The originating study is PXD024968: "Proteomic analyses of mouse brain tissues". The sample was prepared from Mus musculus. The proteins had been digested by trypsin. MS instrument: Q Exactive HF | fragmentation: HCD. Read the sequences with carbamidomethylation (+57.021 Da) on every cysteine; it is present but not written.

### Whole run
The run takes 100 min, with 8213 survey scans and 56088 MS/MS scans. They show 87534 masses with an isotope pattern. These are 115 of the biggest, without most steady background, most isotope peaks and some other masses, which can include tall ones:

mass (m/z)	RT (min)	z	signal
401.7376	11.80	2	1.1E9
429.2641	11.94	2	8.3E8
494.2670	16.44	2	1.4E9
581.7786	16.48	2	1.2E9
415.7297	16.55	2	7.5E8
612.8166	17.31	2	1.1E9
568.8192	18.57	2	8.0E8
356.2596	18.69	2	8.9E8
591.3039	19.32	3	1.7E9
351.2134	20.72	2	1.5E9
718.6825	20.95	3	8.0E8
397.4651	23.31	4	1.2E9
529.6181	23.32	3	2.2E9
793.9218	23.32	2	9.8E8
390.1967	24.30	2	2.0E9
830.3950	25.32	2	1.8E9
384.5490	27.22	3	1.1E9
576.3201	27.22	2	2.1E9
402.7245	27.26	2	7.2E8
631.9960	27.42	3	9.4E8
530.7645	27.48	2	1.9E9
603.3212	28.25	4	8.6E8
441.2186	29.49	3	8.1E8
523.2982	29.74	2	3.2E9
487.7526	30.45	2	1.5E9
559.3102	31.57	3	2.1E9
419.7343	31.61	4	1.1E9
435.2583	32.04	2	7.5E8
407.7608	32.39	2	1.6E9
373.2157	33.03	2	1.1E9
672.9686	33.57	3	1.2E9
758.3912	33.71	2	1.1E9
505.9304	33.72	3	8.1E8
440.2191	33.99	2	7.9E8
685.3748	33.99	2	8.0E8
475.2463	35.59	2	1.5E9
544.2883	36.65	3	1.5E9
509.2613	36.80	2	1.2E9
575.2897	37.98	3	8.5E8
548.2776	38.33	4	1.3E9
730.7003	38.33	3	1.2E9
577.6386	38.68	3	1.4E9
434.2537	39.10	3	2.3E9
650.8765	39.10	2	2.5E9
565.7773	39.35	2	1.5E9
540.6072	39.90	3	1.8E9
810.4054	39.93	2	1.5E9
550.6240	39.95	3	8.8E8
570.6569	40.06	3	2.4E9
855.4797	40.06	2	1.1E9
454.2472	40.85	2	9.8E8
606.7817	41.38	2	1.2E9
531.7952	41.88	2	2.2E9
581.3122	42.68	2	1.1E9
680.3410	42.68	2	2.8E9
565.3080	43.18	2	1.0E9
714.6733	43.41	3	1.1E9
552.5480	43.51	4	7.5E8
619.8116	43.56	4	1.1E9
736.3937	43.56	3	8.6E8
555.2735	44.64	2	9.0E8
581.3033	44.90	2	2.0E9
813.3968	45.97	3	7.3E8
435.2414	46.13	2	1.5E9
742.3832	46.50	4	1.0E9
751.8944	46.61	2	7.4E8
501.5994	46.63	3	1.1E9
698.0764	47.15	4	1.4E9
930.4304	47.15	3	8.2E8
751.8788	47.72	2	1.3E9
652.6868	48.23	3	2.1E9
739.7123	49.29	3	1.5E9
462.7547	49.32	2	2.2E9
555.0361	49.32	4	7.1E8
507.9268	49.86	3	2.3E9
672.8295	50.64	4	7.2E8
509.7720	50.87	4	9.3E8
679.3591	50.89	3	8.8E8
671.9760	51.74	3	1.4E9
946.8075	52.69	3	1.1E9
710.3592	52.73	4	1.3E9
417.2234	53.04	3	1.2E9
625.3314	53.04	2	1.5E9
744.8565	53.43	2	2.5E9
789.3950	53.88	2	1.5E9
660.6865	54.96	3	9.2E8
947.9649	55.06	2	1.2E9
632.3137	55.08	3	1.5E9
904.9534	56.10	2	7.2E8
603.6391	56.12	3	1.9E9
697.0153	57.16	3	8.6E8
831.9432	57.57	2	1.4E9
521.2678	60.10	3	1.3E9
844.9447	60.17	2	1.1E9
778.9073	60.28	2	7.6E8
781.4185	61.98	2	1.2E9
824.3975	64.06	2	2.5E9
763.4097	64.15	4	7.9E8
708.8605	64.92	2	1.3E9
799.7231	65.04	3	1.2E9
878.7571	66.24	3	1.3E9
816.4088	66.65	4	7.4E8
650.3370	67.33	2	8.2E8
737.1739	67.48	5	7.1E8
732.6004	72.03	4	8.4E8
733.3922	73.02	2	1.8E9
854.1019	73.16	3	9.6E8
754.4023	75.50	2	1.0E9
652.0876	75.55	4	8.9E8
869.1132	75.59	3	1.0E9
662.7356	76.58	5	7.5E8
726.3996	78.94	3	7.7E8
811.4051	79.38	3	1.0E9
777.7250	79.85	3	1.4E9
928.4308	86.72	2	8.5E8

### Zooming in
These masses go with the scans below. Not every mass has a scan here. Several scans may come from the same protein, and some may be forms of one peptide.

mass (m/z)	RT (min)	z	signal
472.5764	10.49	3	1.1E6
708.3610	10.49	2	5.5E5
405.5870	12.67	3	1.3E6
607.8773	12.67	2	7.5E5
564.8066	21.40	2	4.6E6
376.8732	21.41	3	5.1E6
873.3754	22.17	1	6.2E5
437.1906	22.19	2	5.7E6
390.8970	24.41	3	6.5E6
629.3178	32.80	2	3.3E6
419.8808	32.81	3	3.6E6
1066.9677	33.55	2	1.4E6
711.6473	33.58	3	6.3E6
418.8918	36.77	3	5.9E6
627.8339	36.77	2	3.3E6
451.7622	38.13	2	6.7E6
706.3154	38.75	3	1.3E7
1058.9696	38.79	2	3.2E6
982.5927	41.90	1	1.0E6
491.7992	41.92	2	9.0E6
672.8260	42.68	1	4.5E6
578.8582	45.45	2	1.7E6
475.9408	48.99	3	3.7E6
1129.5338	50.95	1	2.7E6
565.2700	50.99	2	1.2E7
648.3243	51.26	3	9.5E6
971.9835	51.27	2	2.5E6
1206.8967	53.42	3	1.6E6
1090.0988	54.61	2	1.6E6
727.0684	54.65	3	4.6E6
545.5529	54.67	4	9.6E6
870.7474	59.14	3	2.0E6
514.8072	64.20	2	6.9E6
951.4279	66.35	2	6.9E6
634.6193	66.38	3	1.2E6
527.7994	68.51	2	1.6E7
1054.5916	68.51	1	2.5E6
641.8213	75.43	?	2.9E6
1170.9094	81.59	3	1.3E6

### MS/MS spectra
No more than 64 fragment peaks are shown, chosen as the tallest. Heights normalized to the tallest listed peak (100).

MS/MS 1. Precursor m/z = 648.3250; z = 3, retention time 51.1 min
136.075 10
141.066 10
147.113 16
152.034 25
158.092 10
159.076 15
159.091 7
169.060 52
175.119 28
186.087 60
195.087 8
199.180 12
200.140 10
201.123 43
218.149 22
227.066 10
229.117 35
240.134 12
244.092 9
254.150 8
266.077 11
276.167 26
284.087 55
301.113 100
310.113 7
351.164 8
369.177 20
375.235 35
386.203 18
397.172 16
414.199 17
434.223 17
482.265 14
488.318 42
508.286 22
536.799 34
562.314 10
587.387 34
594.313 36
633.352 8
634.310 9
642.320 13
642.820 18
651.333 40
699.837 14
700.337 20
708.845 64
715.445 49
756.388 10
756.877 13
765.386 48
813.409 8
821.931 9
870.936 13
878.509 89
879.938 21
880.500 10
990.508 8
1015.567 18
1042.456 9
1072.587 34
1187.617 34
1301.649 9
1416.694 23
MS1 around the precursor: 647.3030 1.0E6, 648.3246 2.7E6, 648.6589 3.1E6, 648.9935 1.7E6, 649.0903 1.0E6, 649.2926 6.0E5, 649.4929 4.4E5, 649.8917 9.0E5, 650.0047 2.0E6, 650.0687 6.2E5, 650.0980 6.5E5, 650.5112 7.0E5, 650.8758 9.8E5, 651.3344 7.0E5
Fragment ions: {"175.119": "y1", "276.167": "y2", "375.235": "y3", "488.318": "y4", "587.387": "y5", "715.445": "y6", "878.509": "y7", "1015.567": "y8", "508.286": "y8²⁺", "1072.587": "y9", "536.799": "y9²⁺", "1187.617": "y10", "594.313": "y10²⁺", "1301.649": "y11", "651.333": "y11²⁺", "1416.694": "y12", "708.845": "y12²⁺", "765.386": "y13²⁺", "821.931": "y14²⁺", "186.087": "b2", "301.113": "b3", "414.199": "b4", "642.820": "y11-NH3²⁺", "699.837": "y12-H2O²⁺", "700.337": "y12-NH3²⁺", "756.388": "y13-H2O²⁺", "756.877": "y13-NH3²⁺", "813.409": "y14-NH3²⁺", "870.936": "y15-NH3²⁺", "169.060": "b2-NH3", "284.087": "b3-NH3", "397.172": "b4-NH3", "158.092": "a2", "386.203": "a4", "195.087": "GH internal", "201.123": "VT internal", "229.117": "DL internal", "244.092": "QD internal", "310.113": "N(+0.98)GH internal", "136.075": "immonium Y"}
Best candidate: GQDLIDNN(+0.98)GHYQVIVTR
ID confidence: 99%
Other candidates: none

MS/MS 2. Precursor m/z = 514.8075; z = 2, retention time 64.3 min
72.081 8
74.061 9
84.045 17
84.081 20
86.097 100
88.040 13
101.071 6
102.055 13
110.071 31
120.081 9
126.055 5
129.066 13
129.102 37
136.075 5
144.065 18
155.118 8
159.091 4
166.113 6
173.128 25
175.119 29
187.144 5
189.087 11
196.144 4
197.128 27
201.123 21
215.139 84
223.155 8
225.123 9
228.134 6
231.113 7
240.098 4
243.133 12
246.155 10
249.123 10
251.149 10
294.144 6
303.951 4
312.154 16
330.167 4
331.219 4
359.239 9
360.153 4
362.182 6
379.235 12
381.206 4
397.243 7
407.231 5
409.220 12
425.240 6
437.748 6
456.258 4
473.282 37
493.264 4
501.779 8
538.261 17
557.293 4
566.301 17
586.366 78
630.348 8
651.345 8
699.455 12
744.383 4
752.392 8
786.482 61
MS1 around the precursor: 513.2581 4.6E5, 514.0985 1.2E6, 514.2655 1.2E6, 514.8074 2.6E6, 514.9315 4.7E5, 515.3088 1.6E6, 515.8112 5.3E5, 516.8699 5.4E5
Fragment ions: {"175.119": "y1", "246.155": "y2", "359.239": "y3", "473.282": "y4", "586.366": "y5", "699.455": "y6", "786.482": "y7", "243.133": "b2", "330.167": "b3", "456.258": "y4-NH3", "225.123": "b2-H2O", "312.154": "b3-H2O", "425.240": "b4-H2O", "102.055": "a1", "215.139": "a2", "173.128": "IS-CO internal", "201.123": "IS internal", "228.134": "LN internal", "84.045": "immonium E-H2O", "86.097": "immonium L/I"}
Best candidate: EISILNIAR
ID confidence: 99%
Other candidates: none

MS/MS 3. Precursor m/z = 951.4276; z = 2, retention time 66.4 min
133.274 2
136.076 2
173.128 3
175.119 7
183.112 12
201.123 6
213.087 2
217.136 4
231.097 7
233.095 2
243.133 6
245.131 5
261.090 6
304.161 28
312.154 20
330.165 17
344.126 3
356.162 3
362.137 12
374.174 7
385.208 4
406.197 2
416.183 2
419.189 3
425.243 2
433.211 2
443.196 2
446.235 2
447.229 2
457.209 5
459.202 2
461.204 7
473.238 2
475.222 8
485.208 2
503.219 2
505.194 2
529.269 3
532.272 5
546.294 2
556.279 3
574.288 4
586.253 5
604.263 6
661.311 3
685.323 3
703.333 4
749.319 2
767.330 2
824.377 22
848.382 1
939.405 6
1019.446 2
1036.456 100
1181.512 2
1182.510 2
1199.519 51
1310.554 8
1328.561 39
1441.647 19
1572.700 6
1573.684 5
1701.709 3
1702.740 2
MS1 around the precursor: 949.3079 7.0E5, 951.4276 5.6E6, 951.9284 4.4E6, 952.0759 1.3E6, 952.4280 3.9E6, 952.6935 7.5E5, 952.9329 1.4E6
Fragment ions: {"175.119": "y1", "304.161": "y2", "419.189": "y3", "532.272": "y4", "661.311": "y5", "824.377": "y6", "939.405": "y7", "1036.456": "y8", "1199.519": "y9", "1328.561": "y10", "1441.647": "y11", "201.123": "b2", "330.165": "b3", "461.204": "b4", "574.288": "b5", "703.333": "b6", "1181.512": "y9-H2O", "1310.554": "y10-H2O", "183.112": "b2-H2O", "312.154": "b3-H2O", "443.196": "b4-H2O", "556.279": "b5-H2O", "685.323": "b6-H2O", "848.382": "b7-H2O", "173.128": "a2", "433.211": "a4", "546.294": "a5", "213.087": "PD internal", "217.136": "ML-CO internal", "231.097": "TE internal", "233.095": "EM-CO internal", "243.133": "LE internal", "245.131": "ML internal", "261.090": "EM internal", "344.126": "TEM-H2O internal", "356.162": "EML-H2O internal", "362.137": "TEM internal", "374.174": "EML internal", "406.197": "LEY internal", "475.222": "TEML internal", "503.219": "EMLE internal", "505.194": "EYPD internal", "136.076": "immonium Y", "1182.510": "y9-H2O+i"}
Best candidate: VTEMLEYPDYELDER
ID confidence: 99%
Other candidates: none

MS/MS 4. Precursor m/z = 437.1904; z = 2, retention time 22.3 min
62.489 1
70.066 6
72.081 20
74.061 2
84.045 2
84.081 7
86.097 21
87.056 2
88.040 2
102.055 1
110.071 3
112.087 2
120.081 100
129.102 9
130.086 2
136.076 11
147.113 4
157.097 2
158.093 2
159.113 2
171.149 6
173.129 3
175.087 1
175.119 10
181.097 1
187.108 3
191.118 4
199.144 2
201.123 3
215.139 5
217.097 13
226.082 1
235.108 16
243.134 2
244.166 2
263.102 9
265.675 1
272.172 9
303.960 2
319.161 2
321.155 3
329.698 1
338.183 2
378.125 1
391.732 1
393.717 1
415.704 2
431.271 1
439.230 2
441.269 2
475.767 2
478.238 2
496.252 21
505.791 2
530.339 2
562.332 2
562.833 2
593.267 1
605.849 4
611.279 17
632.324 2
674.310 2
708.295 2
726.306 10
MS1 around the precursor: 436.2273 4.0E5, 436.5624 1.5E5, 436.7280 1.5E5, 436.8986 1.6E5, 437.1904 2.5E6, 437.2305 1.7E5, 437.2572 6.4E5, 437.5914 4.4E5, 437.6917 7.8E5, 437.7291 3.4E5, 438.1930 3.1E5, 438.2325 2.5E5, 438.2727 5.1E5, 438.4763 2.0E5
Fragment ions: {"175.119": "y1", "338.183": "y2", "439.230": "y3", "496.252": "y4", "611.279": "y5", "726.306": "y6", "263.102": "b2", "378.125": "b3", "158.093": "y1-NH3", "321.155": "y2-NH3", "478.238": "y4-H2O", "593.267": "y5-H2O", "708.295": "y6-H2O", "235.108": "a2", "74.061": "immonium T", "88.040": "immonium D", "112.087": "immonium R-NH3", "120.081": "immonium F", "136.076": "immonium Y"}
Best candidate: FDDGTYR
ID confidence: 99%
Other candidates: none

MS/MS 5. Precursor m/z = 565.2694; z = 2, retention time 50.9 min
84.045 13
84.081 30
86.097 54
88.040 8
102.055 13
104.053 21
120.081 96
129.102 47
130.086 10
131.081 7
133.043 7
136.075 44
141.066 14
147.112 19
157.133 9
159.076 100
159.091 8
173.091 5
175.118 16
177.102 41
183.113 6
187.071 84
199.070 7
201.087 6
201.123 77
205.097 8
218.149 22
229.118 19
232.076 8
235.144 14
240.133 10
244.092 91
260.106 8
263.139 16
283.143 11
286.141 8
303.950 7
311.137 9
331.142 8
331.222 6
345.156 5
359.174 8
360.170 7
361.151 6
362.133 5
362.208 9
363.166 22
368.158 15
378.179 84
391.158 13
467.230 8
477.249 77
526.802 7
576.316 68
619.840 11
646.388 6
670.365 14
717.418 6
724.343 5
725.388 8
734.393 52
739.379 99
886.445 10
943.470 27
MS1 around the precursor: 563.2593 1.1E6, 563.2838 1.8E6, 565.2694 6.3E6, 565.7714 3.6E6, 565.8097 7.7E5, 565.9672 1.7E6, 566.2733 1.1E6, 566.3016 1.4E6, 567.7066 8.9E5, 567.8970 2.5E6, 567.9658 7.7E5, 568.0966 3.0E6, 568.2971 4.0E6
Fragment ions: {"147.112": "y1", "218.149": "y2", "378.179": "y3", "477.249": "y4", "576.316": "y5", "739.379": "y6", "886.445": "y7", "943.470": "y8", "187.071": "b2", "244.092": "b3", "391.158": "b4", "129.102": "y1-H2O", "130.086": "y1-NH3", "201.123": "y2-NH3", "360.170": "y3-H2O", "361.151": "y3-NH3", "88.040": "a1", "159.076": "a2", "363.166": "a4", "177.102": "GF-CO internal", "205.097": "GF internal", "232.076": "CA internal", "235.144": "YV-CO internal", "260.106": "VC internal", "263.139": "YV internal", "283.143": "FY-CO internal", "311.137": "FY internal", "331.142": "VCA internal", "359.174": "VVC internal", "362.208": "YVV internal", "368.158": "GFY internal", "467.230": "GFYV internal", "84.081": "immonium K-NH3", "120.081": "immonium F", "133.043": "immonium C(cam)", "136.075": "immonium Y"}
Best candidate: DAGFYVVCAK
ID confidence: 99%
Other candidates: none

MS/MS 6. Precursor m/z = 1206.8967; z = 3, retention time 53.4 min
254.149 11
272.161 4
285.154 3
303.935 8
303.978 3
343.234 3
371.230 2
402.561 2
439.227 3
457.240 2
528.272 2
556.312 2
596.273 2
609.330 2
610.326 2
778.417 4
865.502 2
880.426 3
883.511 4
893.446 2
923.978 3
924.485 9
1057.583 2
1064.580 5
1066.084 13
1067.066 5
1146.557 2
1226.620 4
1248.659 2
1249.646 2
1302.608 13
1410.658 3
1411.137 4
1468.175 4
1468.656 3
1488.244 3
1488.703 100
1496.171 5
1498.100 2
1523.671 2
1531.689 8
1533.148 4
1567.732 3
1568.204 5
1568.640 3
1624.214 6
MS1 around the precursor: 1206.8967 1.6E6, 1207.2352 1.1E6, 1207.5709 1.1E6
Fragment ions: {"778.417": "y8", "1226.620": "y12", "1302.608": "y24²⁺", "1410.658": "y26²⁺", "1468.175": "y27²⁺", "1567.732": "y30²⁺", "272.161": "b3", "371.230": "b4", "556.312": "b6", "1523.671": "y29-NH3²⁺", "254.149": "b3-H2O", "609.330": "b7-H2O", "610.326": "b7-NH3", "1468.656": "b16-H2O", "343.234": "a4"}
Best candidate: VTAVNAAGN(+0.98)SEPSEASNFISCREPSYTPGPPSAPR
ID confidence: 30%
Other candidates: VTAVNAAGNSEPSEASNFISCREPSYTPGPPSAPR selected as M+1, probability 5%

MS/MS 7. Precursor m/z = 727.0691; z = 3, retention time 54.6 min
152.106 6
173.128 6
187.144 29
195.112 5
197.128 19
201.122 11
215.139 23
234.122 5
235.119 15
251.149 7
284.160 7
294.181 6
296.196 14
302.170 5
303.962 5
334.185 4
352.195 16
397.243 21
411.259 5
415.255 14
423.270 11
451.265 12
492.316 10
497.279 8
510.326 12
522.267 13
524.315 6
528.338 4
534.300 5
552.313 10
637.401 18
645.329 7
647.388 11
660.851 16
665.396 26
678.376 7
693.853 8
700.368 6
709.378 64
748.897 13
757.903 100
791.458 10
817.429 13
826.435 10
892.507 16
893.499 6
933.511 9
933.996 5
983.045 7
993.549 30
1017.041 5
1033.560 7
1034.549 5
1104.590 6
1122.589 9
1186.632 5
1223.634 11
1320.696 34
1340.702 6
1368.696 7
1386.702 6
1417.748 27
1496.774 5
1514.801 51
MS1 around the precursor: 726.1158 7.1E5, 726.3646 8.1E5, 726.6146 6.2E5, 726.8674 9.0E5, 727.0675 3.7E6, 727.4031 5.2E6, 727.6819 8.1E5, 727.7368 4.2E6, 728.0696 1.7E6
Fragment ions: {"294.181": "y2", "522.267": "y4", "678.376": "y5", "791.458": "y6", "892.507": "y7", "993.549": "y8", "497.279": "y8²⁺", "1122.589": "y9", "1223.634": "y10", "1320.696": "y11", "660.851": "y11²⁺", "1417.748": "y12", "709.378": "y12²⁺", "1514.801": "y13", "757.903": "y13²⁺", "826.435": "y14²⁺", "933.511": "y16²⁺", "983.045": "y17²⁺", "1033.560": "y18²⁺", "215.139": "b2", "415.255": "b4", "528.338": "b5", "665.396": "b6", "1186.632": "b11", "1017.041": "b18²⁺", "1104.590": "y9-H2O", "700.368": "y12-H2O²⁺", "1496.774": "y13-H2O", "748.897": "y13-H2O²⁺", "817.429": "y14-H2O²⁺", "197.128": "b2-H2O", "296.196": "b3-H2O", "397.243": "b4-H2O", "510.326": "b5-H2O", "647.388": "b6-H2O", "187.144": "a2", "637.401": "a6", "173.128": "TV-CO internal", "195.112": "PP internal", "201.122": "TV internal", "235.119": "HP internal", "251.149": "LH internal", "284.160": "TVT-H2O internal", "302.170": "TVT internal", "334.185": "TLH-H2O internal", "352.195": "TLH internal", "451.265": "VTLH internal"}
Best candidate: LTVTLHPPPTETTLRPMFK
ID confidence: 99%
Other candidates: none

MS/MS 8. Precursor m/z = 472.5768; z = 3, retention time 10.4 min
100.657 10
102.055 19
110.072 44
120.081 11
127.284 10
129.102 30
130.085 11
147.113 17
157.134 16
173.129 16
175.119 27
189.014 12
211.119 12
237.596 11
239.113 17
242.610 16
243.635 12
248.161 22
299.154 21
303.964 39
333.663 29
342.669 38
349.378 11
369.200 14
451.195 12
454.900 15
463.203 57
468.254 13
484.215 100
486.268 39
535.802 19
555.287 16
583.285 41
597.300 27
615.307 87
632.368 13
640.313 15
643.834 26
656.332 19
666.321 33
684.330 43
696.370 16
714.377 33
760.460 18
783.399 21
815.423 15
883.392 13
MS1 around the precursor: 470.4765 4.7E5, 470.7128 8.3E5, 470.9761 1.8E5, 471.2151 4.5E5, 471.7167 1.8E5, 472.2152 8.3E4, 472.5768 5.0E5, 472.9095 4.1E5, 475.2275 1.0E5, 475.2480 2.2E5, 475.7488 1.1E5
Fragment ions: {"147.113": "y1", "248.161": "y2", "486.268": "y4", "243.635": "y4²⁺", "615.307": "y5", "714.377": "y6", "815.423": "y7", "535.802": "y9²⁺", "643.834": "y11²⁺", "129.102": "y1-H2O", "130.085": "y1-NH3", "468.254": "y4-H2O", "597.300": "y5-H2O", "299.154": "y5-H2O²⁺", "696.370": "y6-H2O", "484.215": "b4-H2O", "242.610": "b4-H2O²⁺", "583.285": "b5-H2O", "684.330": "b6-H2O", "342.669": "b6-H2O²⁺", "783.399": "b7-H2O", "102.055": "a1", "211.119": "TH-CO internal", "239.113": "TH internal", "110.072": "immonium H"}
Best candidate: ESERVTVETHTK
ID confidence: 99%
Other candidates: none

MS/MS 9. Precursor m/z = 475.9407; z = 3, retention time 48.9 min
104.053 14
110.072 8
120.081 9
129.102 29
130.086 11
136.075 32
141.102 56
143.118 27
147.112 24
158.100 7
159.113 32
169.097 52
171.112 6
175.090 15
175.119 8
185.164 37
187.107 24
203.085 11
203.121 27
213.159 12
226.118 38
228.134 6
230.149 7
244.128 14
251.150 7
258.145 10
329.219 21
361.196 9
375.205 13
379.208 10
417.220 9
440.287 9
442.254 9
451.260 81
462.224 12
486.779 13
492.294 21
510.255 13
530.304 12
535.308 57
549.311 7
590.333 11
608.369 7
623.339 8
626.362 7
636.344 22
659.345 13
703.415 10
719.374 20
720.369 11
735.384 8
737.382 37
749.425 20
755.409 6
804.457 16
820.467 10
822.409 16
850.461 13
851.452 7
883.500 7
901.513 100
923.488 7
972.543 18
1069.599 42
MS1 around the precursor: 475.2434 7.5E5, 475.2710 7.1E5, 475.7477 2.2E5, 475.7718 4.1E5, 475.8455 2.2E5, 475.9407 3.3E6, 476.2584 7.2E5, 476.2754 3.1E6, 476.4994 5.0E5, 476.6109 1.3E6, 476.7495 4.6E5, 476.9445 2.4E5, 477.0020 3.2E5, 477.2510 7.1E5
Fragment ions: {"147.112": "y1", "590.333": "y4", "703.415": "y5", "804.457": "y6", "901.513": "y7", "451.260": "y7²⁺", "972.543": "y8", "486.779": "y8²⁺", "1069.599": "y9", "535.308": "y9²⁺", "187.107": "b2", "244.128": "b3", "129.102": "y1-H2O", "130.086": "y1-NH3", "258.145": "y2-H2O", "883.500": "y7-H2O", "442.254": "y7-H2O²⁺", "169.097": "b2-H2O", "226.118": "b3-H2O", "159.113": "a2", "143.118": "GI-CO internal", "171.112": "GI internal", "440.287": "PTLK internal", "626.362": "PTLKW internal", "755.409": "PTLKWE internal"}
Best candidate: VSGIPAPTLKWEK
ID confidence: 99%
Other candidates: none

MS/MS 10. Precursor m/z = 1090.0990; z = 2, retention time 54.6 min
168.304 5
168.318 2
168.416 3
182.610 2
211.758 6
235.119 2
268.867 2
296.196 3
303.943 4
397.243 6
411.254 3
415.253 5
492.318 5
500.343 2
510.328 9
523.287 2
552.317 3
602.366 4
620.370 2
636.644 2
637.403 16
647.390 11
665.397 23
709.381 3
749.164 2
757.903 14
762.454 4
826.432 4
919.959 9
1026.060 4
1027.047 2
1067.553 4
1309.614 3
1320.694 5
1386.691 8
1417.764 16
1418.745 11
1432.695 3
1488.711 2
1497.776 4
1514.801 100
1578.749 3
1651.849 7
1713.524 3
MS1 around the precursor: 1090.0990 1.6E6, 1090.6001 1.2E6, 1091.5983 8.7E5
Same neutral mass as scan 7, in a different charge state and at about the same time. The peaks in common include that scan's b4, b6, y11, y12, y12²⁺, y13, y13²⁺ and y14²⁺.
Fragment ions: {"1320.694": "y11", "1417.764": "y12", "709.381": "y12²⁺", "1514.801": "y13", "757.903": "y13²⁺", "1651.849": "y14", "826.432": "y14²⁺", "415.253": "b4", "665.397": "b6", "762.454": "b7", "1497.776": "y13-NH3", "296.196": "b3-H2O", "397.243": "b4-H2O", "510.328": "b5-H2O", "647.390": "b6-H2O", "637.403": "a6", "235.119": "HP internal"}
Best candidate: LTVTLHPPPTETTLRPMFK
ID confidence: 90%
Other candidates: none

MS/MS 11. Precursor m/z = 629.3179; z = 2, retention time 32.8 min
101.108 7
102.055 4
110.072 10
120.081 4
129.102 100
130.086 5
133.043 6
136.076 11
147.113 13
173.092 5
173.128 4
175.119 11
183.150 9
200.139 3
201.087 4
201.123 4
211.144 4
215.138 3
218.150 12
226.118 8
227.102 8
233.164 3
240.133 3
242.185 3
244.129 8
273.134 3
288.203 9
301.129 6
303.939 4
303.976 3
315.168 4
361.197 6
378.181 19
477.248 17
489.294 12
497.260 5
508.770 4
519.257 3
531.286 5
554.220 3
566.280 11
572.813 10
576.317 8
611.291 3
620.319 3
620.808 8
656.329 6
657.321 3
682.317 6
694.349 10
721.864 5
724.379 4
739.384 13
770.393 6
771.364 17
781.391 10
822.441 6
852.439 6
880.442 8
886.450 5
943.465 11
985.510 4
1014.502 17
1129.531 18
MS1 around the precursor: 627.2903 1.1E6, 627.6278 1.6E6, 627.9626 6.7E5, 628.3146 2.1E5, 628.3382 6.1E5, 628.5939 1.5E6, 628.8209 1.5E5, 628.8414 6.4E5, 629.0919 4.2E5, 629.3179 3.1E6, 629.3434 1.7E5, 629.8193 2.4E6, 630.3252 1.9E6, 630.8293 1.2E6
Relative to scan 5, the neutral mass is about 128.10 Da heavier. The peaks in common include that scan's y1, y2, y3, y4, y5, y6, y7 and y8. Moved by the same mass: scan 5's b2 to 315.168 (b3 here), b4 to 519.257 (b5 here).
Fragment ions: {"147.113": "y1", "218.150": "y2", "378.181": "y3", "477.248": "y4", "576.317": "y5", "739.384": "y6", "886.450": "y7", "943.465": "y8", "1014.502": "y9", "1129.531": "y10", "244.129": "b2", "315.168": "b3", "519.257": "b5", "682.317": "b6", "781.391": "b7", "880.442": "b8", "129.102": "y1-H2O", "130.086": "y1-NH3", "200.139": "y2-H2O", "201.123": "y2-NH3", "226.118": "b2-H2O", "227.102": "b2-NH3", "101.108": "a1", "620.319": "prec-H2O²⁺", "620.808": "prec-NH3²⁺", "120.081": "immonium F", "133.043": "immonium C(cam)", "136.076": "immonium Y"}
Best candidate: KDAGFYVVCAK
ID confidence: 99%
Other candidates: none

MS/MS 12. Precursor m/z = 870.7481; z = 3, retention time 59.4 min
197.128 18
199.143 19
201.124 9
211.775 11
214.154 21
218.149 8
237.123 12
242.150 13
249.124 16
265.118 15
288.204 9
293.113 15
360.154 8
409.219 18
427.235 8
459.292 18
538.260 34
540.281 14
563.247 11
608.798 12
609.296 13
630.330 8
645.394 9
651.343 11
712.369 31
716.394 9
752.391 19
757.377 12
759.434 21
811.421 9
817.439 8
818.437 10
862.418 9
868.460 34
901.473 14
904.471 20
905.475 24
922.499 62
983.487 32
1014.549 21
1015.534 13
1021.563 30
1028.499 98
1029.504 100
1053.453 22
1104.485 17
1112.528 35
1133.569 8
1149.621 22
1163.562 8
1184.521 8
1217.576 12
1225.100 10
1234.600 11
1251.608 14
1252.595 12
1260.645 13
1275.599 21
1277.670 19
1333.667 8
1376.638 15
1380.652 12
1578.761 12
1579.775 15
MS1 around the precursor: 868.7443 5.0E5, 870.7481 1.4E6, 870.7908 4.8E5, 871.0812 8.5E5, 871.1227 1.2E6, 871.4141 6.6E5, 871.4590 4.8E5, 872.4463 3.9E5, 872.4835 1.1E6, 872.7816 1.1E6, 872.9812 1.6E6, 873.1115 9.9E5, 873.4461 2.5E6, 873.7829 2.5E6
Fragment ions: {"540.281": "y4", "712.369": "y6", "868.460": "y8", "983.487": "y9", "1112.528": "y10", "1275.599": "y11", "1376.638": "y12", "242.150": "b2", "1234.600": "b10", "1104.485": "b9-NH3", "1217.576": "b10-NH3", "608.798": "b10-H2O²⁺", "214.154": "a2", "609.296": "b10-H2O²⁺+i"}
Best candidate: QLENSEKYEITYEDGVATMYVK
ID confidence: 90%
Other candidates: none

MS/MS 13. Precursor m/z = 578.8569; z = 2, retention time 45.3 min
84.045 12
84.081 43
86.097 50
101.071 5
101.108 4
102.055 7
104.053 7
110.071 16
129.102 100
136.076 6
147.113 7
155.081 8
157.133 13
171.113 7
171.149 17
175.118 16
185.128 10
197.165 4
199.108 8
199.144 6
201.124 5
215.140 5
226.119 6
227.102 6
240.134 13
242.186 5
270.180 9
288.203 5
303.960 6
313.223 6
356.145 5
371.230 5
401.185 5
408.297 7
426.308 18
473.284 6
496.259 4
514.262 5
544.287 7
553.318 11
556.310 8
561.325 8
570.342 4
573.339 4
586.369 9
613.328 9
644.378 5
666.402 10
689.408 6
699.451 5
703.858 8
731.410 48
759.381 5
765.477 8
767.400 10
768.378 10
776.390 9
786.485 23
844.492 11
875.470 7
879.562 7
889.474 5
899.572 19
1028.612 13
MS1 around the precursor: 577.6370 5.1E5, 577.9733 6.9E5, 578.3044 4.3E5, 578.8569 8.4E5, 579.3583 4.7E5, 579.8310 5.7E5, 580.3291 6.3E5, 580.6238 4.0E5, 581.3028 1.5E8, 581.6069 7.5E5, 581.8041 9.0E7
Relative to scan 2, this peptide measures about 128.10 Da heavier. The peaks in common include scan 2's y1, y4, y5, y6 and y7. Shifted by that mass: that scan's b2 to 371.230 (b3 here).
Fragment ions: {"175.118": "y1", "473.284": "y4", "586.369": "y5", "699.451": "y6", "786.485": "y7", "899.572": "y8", "1028.612": "y9", "371.230": "b3", "240.134": "b2-H2O", "101.108": "a1", "570.342": "prec-NH3²⁺", "84.045": "immonium E-H2O", "84.081": "immonium K-NH3", "86.097": "immonium L/I", "102.055": "immonium E"}
Best candidate: KEISILNIAR
ID confidence: 99%
Other candidates: none

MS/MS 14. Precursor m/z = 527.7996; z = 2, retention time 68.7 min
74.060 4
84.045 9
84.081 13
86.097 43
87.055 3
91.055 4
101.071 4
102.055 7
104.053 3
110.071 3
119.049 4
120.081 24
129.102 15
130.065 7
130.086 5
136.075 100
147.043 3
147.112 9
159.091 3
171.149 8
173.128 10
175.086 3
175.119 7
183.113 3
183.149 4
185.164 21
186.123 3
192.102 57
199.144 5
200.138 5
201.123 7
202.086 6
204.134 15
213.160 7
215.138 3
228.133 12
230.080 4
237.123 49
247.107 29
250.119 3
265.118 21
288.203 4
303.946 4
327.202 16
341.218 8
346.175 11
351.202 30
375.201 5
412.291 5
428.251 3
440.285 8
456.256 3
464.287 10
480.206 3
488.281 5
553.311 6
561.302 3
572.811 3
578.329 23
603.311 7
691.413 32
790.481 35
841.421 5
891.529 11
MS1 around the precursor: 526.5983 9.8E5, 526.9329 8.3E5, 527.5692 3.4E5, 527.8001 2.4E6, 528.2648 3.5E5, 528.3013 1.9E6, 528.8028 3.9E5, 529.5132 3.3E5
Fragment ions: {"147.112": "y1", "204.134": "y2", "351.202": "y3", "464.287": "y4", "578.329": "y5", "691.413": "y6", "790.481": "y7", "891.529": "y8", "265.118": "b2", "129.102": "y1-H2O", "130.086": "y1-NH3", "186.123": "y2-H2O", "561.302": "y5-NH3", "247.107": "b2-H2O", "346.175": "b3-H2O", "237.123": "a2", "173.128": "TV-CO internal", "183.113": "TV-H2O internal", "185.164": "VI-CO internal", "200.138": "IN-CO internal", "201.123": "TV internal", "213.160": "VI internal", "228.133": "IN internal", "327.202": "VIN internal", "341.218": "INL internal", "375.201": "NLF internal", "428.251": "TVIN internal", "440.285": "VINL internal", "74.060": "immonium T", "84.081": "immonium K-NH3", "86.097": "immonium L/I", "87.055": "immonium N", "120.081": "immonium F", "136.075": "immonium Y"}
Best candidate: YTVINLFGK
ID confidence: 99%
Other candidates: none

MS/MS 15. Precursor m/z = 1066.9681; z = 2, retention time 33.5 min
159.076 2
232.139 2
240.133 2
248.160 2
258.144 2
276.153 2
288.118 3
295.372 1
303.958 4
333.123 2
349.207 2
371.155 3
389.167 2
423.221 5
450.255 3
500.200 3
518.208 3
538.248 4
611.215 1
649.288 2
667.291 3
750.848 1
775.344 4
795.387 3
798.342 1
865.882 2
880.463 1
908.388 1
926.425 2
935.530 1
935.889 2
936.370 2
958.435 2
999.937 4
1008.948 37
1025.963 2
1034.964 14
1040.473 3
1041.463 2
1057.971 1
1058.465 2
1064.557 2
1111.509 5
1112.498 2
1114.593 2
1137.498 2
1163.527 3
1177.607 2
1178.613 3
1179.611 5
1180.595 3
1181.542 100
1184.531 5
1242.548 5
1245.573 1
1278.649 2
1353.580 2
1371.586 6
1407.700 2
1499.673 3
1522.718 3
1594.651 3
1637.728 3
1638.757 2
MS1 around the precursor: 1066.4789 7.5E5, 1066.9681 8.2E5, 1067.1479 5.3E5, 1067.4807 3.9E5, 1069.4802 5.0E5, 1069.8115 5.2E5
Fragment ions: {"248.160": "y2", "349.207": "y3", "450.255": "y4", "1064.557": "y9", "1278.649": "y11", "1407.700": "y12", "1522.718": "y13", "1637.728": "y14", "333.123": "b3", "611.215": "b5", "1034.964": "prec-CH4SO²⁺", "1057.971": "prec-H2O²⁺", "1058.465": "prec-NH3²⁺"}
Best candidate: AM(+15.99)NYDDEVDETREVTTTK
ID confidence: 90%
Other candidates: none

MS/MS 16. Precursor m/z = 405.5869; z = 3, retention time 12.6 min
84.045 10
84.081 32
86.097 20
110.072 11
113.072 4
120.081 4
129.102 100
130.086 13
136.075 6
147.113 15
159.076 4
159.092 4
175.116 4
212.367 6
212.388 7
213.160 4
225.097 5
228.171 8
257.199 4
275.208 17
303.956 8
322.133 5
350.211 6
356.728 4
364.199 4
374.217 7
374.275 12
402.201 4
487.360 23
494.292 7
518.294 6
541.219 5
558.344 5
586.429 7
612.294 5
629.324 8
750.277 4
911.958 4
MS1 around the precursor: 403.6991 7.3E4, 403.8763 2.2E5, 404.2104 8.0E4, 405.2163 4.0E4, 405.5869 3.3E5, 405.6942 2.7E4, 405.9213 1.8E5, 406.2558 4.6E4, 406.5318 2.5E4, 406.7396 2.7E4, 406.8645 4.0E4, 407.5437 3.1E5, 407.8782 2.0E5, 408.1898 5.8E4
Fragment ions: {"147.113": "y1", "275.208": "y2", "374.275": "y3", "487.360": "y4", "586.429": "y5", "494.292": "y9²⁺", "558.344": "y10²⁺", "228.171": "b2", "629.324": "b6", "129.102": "y1-H2O", "130.086": "y1-NH3", "612.294": "b6-NH3", "257.199": "a3", "402.201": "KGTD internal", "84.045": "immonium Q-NH3", "84.081": "immonium K-NH3", "86.097": "immonium L/I"}
Best candidate: VKGTDQVLVKK
ID confidence: 99%
Other candidates: none

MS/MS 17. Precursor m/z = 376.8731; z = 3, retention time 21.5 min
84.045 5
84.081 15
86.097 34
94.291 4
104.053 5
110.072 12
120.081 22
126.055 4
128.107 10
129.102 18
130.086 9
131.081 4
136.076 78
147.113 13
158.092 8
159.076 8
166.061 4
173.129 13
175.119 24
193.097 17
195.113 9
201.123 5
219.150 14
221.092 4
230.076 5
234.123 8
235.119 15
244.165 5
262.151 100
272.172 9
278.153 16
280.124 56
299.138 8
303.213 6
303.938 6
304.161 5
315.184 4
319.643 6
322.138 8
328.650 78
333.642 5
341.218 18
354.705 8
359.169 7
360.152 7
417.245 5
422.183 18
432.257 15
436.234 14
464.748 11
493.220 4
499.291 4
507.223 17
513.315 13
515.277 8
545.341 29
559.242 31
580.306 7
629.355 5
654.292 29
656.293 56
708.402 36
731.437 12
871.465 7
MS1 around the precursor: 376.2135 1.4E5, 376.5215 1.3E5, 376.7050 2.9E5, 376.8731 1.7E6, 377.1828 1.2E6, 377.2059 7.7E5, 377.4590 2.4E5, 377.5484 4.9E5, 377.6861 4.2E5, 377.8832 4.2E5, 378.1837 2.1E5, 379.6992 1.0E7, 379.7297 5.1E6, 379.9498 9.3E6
Fragment ions: {"147.113": "y1", "303.213": "y2", "432.257": "y3", "545.341": "y4", "708.402": "y5", "354.705": "y5²⁺", "871.465": "y6", "436.234": "y6²⁺", "464.748": "y7²⁺", "515.277": "y8²⁺", "201.123": "b2", "129.102": "y1-H2O", "130.086": "y1-NH3", "173.129": "a2", "322.138": "TGY internal", "84.045": "immonium E-H2O", "84.081": "immonium K-NH3", "86.097": "immonium L/I", "136.076": "immonium Y"}
Best candidate: VTGYYIERK
ID confidence: 99%
Other candidates: none

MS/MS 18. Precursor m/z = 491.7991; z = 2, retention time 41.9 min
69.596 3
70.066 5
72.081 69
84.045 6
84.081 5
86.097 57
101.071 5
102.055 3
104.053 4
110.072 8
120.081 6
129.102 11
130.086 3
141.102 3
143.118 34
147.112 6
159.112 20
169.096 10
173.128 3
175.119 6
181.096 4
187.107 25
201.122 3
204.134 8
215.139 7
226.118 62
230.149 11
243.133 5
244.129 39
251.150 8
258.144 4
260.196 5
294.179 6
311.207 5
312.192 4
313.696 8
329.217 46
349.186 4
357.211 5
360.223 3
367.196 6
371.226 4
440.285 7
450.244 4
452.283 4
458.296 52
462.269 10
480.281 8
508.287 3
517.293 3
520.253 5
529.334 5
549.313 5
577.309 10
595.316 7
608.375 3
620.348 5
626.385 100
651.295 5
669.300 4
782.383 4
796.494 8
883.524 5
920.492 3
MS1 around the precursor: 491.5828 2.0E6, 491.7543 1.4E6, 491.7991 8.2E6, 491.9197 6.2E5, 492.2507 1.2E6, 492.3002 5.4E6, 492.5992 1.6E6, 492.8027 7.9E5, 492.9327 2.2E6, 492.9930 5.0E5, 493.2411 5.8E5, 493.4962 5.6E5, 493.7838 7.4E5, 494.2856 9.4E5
Relative to scan 9, this peptide measures about 443.22 Da lighter. The peaks in common include scan 9's b2, b3 and y1. Shifted by that mass, divided by the ion's charge: that scan's y5 to 260.196 (y2 here), y7 to 458.296 (y4 here), y8 to 529.334 (y5 here), y9 to 626.385 (y6 here), y9²⁺ to 313.696 (y6²⁺ here).
Fragment ions: {"147.112": "y1", "260.196": "y2", "458.296": "y4", "529.334": "y5", "626.385": "y6", "313.696": "y6²⁺", "796.494": "y8", "883.524": "y9", "187.107": "b2", "244.129": "b3", "357.211": "b4", "129.102": "y1-H2O", "130.086": "y1-NH3", "440.285": "y4-H2O", "608.375": "y6-H2O", "169.096": "b2-H2O", "226.118": "b3-H2O", "159.112": "a2", "329.217": "a4", "215.139": "TL internal", "258.144": "SGI internal", "294.179": "PTL-H2O internal", "312.192": "PTL internal", "367.196": "PAPT internal", "480.281": "PAPTL internal", "70.066": "immonium P", "72.081": "immonium V", "84.081": "immonium K-NH3", "86.097": "immonium L/I"}
Best candidate: VSGIPAPTLK
ID confidence: 99%
Other candidates: none
Likely co-fragmented peptide: IEEALGDKAVFAGR, 3+, precursor 492.60. Ions: y1 175.119, b2 243.133, y4 450.244, y5 549.313, y6 620.348, y9 920.492

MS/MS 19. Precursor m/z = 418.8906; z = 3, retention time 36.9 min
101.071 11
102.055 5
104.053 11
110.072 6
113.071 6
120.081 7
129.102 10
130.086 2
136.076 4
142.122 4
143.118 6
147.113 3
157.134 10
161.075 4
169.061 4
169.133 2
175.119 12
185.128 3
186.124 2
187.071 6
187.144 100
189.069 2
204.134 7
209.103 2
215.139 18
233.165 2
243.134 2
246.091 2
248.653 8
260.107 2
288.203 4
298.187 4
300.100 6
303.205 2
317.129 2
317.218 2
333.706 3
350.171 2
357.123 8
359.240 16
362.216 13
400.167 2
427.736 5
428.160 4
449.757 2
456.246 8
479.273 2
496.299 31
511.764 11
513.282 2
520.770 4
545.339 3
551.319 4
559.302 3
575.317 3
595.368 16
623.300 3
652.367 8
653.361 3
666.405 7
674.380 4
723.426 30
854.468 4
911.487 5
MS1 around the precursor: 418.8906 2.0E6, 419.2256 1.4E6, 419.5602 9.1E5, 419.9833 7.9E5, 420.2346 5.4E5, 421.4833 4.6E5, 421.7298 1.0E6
Fragment ions: {"175.119": "y1", "288.203": "y2", "359.240": "y3", "496.299": "y4", "248.653": "y4²⁺", "595.368": "y5", "298.187": "y5²⁺", "666.405": "y6", "333.706": "y6²⁺", "723.426": "y7", "362.216": "y7²⁺", "854.468": "y8", "427.736": "y8²⁺", "911.487": "y9", "456.246": "y9²⁺", "520.770": "y10²⁺", "215.139": "b2", "479.273": "y4-NH3", "511.764": "y10-H2O²⁺", "187.144": "a2", "157.134": "AL-CO internal", "161.075": "GM-CO internal", "169.061": "EG-H2O internal", "185.128": "AL internal", "187.071": "EG internal", "189.069": "GM internal", "209.103": "HA internal", "243.134": "LE internal", "246.091": "GMG internal", "260.107": "MGA internal", "317.129": "GMGA internal", "102.055": "immonium E", "104.053": "immonium M", "110.072": "immonium H"}
Best candidate: TLEGMGAVHALR
ID confidence: 99%
Other candidates: none

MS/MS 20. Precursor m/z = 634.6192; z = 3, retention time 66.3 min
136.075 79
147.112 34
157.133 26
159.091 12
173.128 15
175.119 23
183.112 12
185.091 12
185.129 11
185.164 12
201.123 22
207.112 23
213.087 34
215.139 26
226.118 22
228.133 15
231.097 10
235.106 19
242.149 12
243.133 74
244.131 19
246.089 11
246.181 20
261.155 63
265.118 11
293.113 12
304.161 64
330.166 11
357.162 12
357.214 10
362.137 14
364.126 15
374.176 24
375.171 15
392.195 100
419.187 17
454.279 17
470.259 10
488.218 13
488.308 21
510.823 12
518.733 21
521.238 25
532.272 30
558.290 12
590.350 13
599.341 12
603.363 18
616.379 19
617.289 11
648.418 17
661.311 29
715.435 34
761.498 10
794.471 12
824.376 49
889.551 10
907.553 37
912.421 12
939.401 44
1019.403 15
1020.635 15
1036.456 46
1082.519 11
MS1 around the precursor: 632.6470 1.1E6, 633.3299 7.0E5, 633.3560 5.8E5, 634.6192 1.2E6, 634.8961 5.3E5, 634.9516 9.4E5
Same neutral mass as scan 3, at another charge and at about the same time. Shared peaks include that scan's y1, y2, y3, y4, y5, y6, y7 and y8.
Fragment ions: {"175.119": "y1", "304.161": "y2", "419.187": "y3", "532.272": "y4", "661.311": "y5", "824.376": "y6", "939.401": "y7", "1036.456": "y8", "518.733": "y8²⁺", "201.123": "b2", "330.166": "b3", "183.112": "b2-H2O", "173.128": "a2", "362.137": "TEM internal", "374.176": "EML internal", "136.075": "immonium Y"}
Best candidate: VTEMLEYPDYELDER
ID confidence: 99%
Other candidates: none

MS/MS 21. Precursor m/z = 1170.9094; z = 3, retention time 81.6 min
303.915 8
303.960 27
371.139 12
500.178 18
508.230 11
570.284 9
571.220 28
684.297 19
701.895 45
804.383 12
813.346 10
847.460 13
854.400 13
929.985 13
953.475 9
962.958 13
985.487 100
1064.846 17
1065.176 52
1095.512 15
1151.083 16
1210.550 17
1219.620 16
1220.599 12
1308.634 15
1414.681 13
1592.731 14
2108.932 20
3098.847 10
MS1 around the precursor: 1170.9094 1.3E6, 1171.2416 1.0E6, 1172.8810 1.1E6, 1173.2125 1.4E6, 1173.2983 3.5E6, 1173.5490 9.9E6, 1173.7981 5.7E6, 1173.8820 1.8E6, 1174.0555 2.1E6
Fragment ions: {"701.895": "y11²⁺", "929.985": "y15²⁺", "1151.083": "y19²⁺", "1219.620": "y20²⁺", "371.139": "b3", "500.178": "b4", "571.220": "b5", "684.297": "b6", "813.346": "b7", "1210.550": "b10", "2108.932": "b18"}
Best candidate: (-17.03)-QVCEALEFLHSQNIGHFDIRPENIIYQTR
ID confidence: 90%
Other candidates: none

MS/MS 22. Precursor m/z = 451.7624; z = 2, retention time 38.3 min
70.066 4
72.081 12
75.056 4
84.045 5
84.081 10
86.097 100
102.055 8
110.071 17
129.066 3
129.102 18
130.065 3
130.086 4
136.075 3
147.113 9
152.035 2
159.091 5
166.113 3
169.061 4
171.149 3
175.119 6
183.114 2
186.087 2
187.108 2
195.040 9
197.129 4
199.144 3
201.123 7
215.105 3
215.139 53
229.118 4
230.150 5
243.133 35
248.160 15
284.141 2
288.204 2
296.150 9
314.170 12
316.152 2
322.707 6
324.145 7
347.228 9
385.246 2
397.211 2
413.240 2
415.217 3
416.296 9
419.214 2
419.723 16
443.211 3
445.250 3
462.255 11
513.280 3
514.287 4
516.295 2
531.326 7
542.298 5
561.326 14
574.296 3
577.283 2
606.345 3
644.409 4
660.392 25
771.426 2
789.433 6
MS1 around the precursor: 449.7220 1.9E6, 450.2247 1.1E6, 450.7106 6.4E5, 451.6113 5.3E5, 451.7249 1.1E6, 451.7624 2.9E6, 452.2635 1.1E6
Fragment ions: {"147.113": "y1", "248.160": "y2", "347.228": "y3", "462.255": "y4", "561.326": "y5", "660.392": "y6", "789.433": "y7", "243.133": "b2", "129.102": "y1-H2O", "130.086": "y1-NH3", "230.150": "y2-H2O", "771.426": "y7-H2O", "215.139": "a2", "171.149": "VV-CO internal", "183.114": "VT-H2O internal", "199.144": "VV internal", "201.123": "VT internal", "229.118": "EV internal", "314.170": "VVD internal", "316.152": "DVT internal", "413.240": "VVDV internal", "415.217": "VDVT internal", "443.211": "EVVD internal", "72.081": "immonium V", "84.045": "immonium E-H2O", "84.081": "immonium K-NH3", "86.097": "immonium L/I", "102.055": "immonium E"}
Best candidate: LEVVDVTK
ID confidence: 99%
Other candidates: none

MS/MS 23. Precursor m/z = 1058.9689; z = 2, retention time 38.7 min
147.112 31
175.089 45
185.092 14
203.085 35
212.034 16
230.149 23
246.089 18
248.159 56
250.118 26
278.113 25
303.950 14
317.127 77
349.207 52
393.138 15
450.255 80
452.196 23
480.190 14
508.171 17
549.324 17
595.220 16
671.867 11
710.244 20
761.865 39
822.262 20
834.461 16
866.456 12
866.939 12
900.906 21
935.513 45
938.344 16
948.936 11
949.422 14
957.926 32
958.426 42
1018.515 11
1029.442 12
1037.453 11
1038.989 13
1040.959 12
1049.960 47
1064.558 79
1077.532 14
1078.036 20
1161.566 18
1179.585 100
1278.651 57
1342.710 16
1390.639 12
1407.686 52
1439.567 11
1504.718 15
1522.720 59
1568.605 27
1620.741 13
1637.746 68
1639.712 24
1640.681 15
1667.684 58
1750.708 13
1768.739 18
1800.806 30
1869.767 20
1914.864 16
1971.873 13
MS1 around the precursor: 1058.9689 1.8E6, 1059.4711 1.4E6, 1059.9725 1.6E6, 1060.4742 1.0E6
Relative to scan 15, this peptide measures about 16.00 Da lighter. The peaks in common include scan 15's y2, y3, y4, y9, y11, y12, y13 and y14. Moved by the same mass: that scan's b3 to 317.127, b5 to 595.220.
Fragment ions: {"147.112": "y1", "248.159": "y2", "349.207": "y3", "450.255": "y4", "549.324": "y5", "834.461": "y7", "935.513": "y8", "1064.558": "y9", "1179.585": "y10", "1278.651": "y11", "1407.686": "y12", "1522.720": "y13", "761.865": "y13²⁺", "1637.746": "y14", "1800.806": "y15", "900.906": "y15²⁺", "1914.864": "y16", "957.926": "y16²⁺", "203.085": "b2", "317.127": "b3", "480.190": "b4", "595.220": "b5", "710.244": "b6", "938.344": "b8", "1439.567": "b12", "1568.605": "b13", "1667.684": "b14", "1768.739": "b15", "1869.767": "b16", "230.149": "y2-H2O", "1161.566": "y10-H2O", "1504.718": "y13-H2O", "1620.741": "y14-NH3", "948.936": "y16-H2O²⁺", "949.422": "y16-NH3²⁺", "822.262": "b7-NH3", "1750.708": "b15-H2O", "175.089": "a2", "452.196": "a4", "1049.960": "prec-H2O²⁺", "246.089": "MN internal", "250.118": "NY-CO internal", "278.113": "NY internal", "393.138": "NYD internal", "958.426": "y16²⁺+i"}
Best candidate: AMNYDDEVDETREVTTTK
ID confidence: 99%
Other candidates: none

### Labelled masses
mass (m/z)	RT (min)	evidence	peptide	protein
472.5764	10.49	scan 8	ESERVTVETHTK	Ttn
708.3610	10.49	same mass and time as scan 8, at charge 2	ESERVTVETHTK	Ttn
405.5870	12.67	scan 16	VKGTDQVLVKK	Ttn
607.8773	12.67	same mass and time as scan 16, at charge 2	VKGTDQVLVKK	Ttn
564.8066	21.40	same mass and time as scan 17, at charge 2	VTGYYIERK	Ttn
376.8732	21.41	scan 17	VTGYYIERK	Ttn
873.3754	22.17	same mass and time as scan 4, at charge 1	FDDGTYR	Ttn
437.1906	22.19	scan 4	FDDGTYR	Ttn
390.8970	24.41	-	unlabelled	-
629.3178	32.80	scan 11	KDAGFYVVCAK	Ttn
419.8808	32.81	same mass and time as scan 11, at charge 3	KDAGFYVVCAK	Ttn
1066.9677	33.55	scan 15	AM(+15.99)NYDDEVDETREVTTTK	Ttn
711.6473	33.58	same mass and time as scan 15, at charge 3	AM(+15.99)NYDDEVDETREVTTTK	Ttn
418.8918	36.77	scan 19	TLEGMGAVHALR	Ttn
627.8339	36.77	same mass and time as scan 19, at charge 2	TLEGMGAVHALR	Ttn
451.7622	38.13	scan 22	LEVVDVTK	Ttn
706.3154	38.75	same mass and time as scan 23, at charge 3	AMNYDDEVDETREVTTTK	Ttn
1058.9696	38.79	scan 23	AMNYDDEVDETREVTTTK	Ttn
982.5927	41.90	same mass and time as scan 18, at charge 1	VSGIPAPTLK	Ttn
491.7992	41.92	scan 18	VSGIPAPTLK	Ttn
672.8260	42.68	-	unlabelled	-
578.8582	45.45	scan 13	KEISILNIAR	Ttn
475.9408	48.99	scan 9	VSGIPAPTLKWEK	Ttn
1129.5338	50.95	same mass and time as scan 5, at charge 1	DAGFYVVCAK	Ttn
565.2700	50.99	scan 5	DAGFYVVCAK	Ttn
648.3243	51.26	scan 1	GQDLIDNN(+0.98)GHYQVIVTR	Ttn
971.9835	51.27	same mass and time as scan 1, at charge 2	GQDLIDNN(+0.98)GHYQVIVTR	Ttn
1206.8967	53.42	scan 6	VTAVNAAGN(+0.98)SEPSEASNFISCREPSYTPGPPSAPR (only a guess)	Ttn, if the peptide is right
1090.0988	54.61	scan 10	LTVTLHPPPTETTLRPMFK	Ttn
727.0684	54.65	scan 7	LTVTLHPPPTETTLRPMFK	Ttn
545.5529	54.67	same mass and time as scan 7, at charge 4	LTVTLHPPPTETTLRPMFK	Ttn
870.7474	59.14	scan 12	QLENSEKYEITYEDGVATMYVK	Ttn
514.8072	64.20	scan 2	EISILNIAR	Ttn
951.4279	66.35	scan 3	VTEMLEYPDYELDER	Ttn
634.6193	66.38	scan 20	VTEMLEYPDYELDER	Ttn
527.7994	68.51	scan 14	YTVINLFGK	Ttn
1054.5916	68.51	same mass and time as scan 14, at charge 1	YTVINLFGK	Ttn
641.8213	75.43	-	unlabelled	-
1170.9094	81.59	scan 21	(-17.03)-QVCEALEFLHSQNIGHFDIRPENIIYQTR	Ttn

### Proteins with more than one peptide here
- Scans 1, 2, 3, 4, 5, 7, 8, 9, 10, 11, 12, 13, 14, 15, 16, 17, 18, 19, 20, 21, 22 and 23: 19 peptides of Titin (Ttn, A2ASS6). These scans cover residues 31430-31437, 31570-31581, 31916-31930, 32150-32158, 32819-32830, 32853-32869, 32883-32893, 32968-32976, 33010-33027, 33073-33092, 33143-33171, 33397-33418, 33423-33429, 33568-33586 and 33606-33618 of its 35213 residues. Scan 6 may belong here too.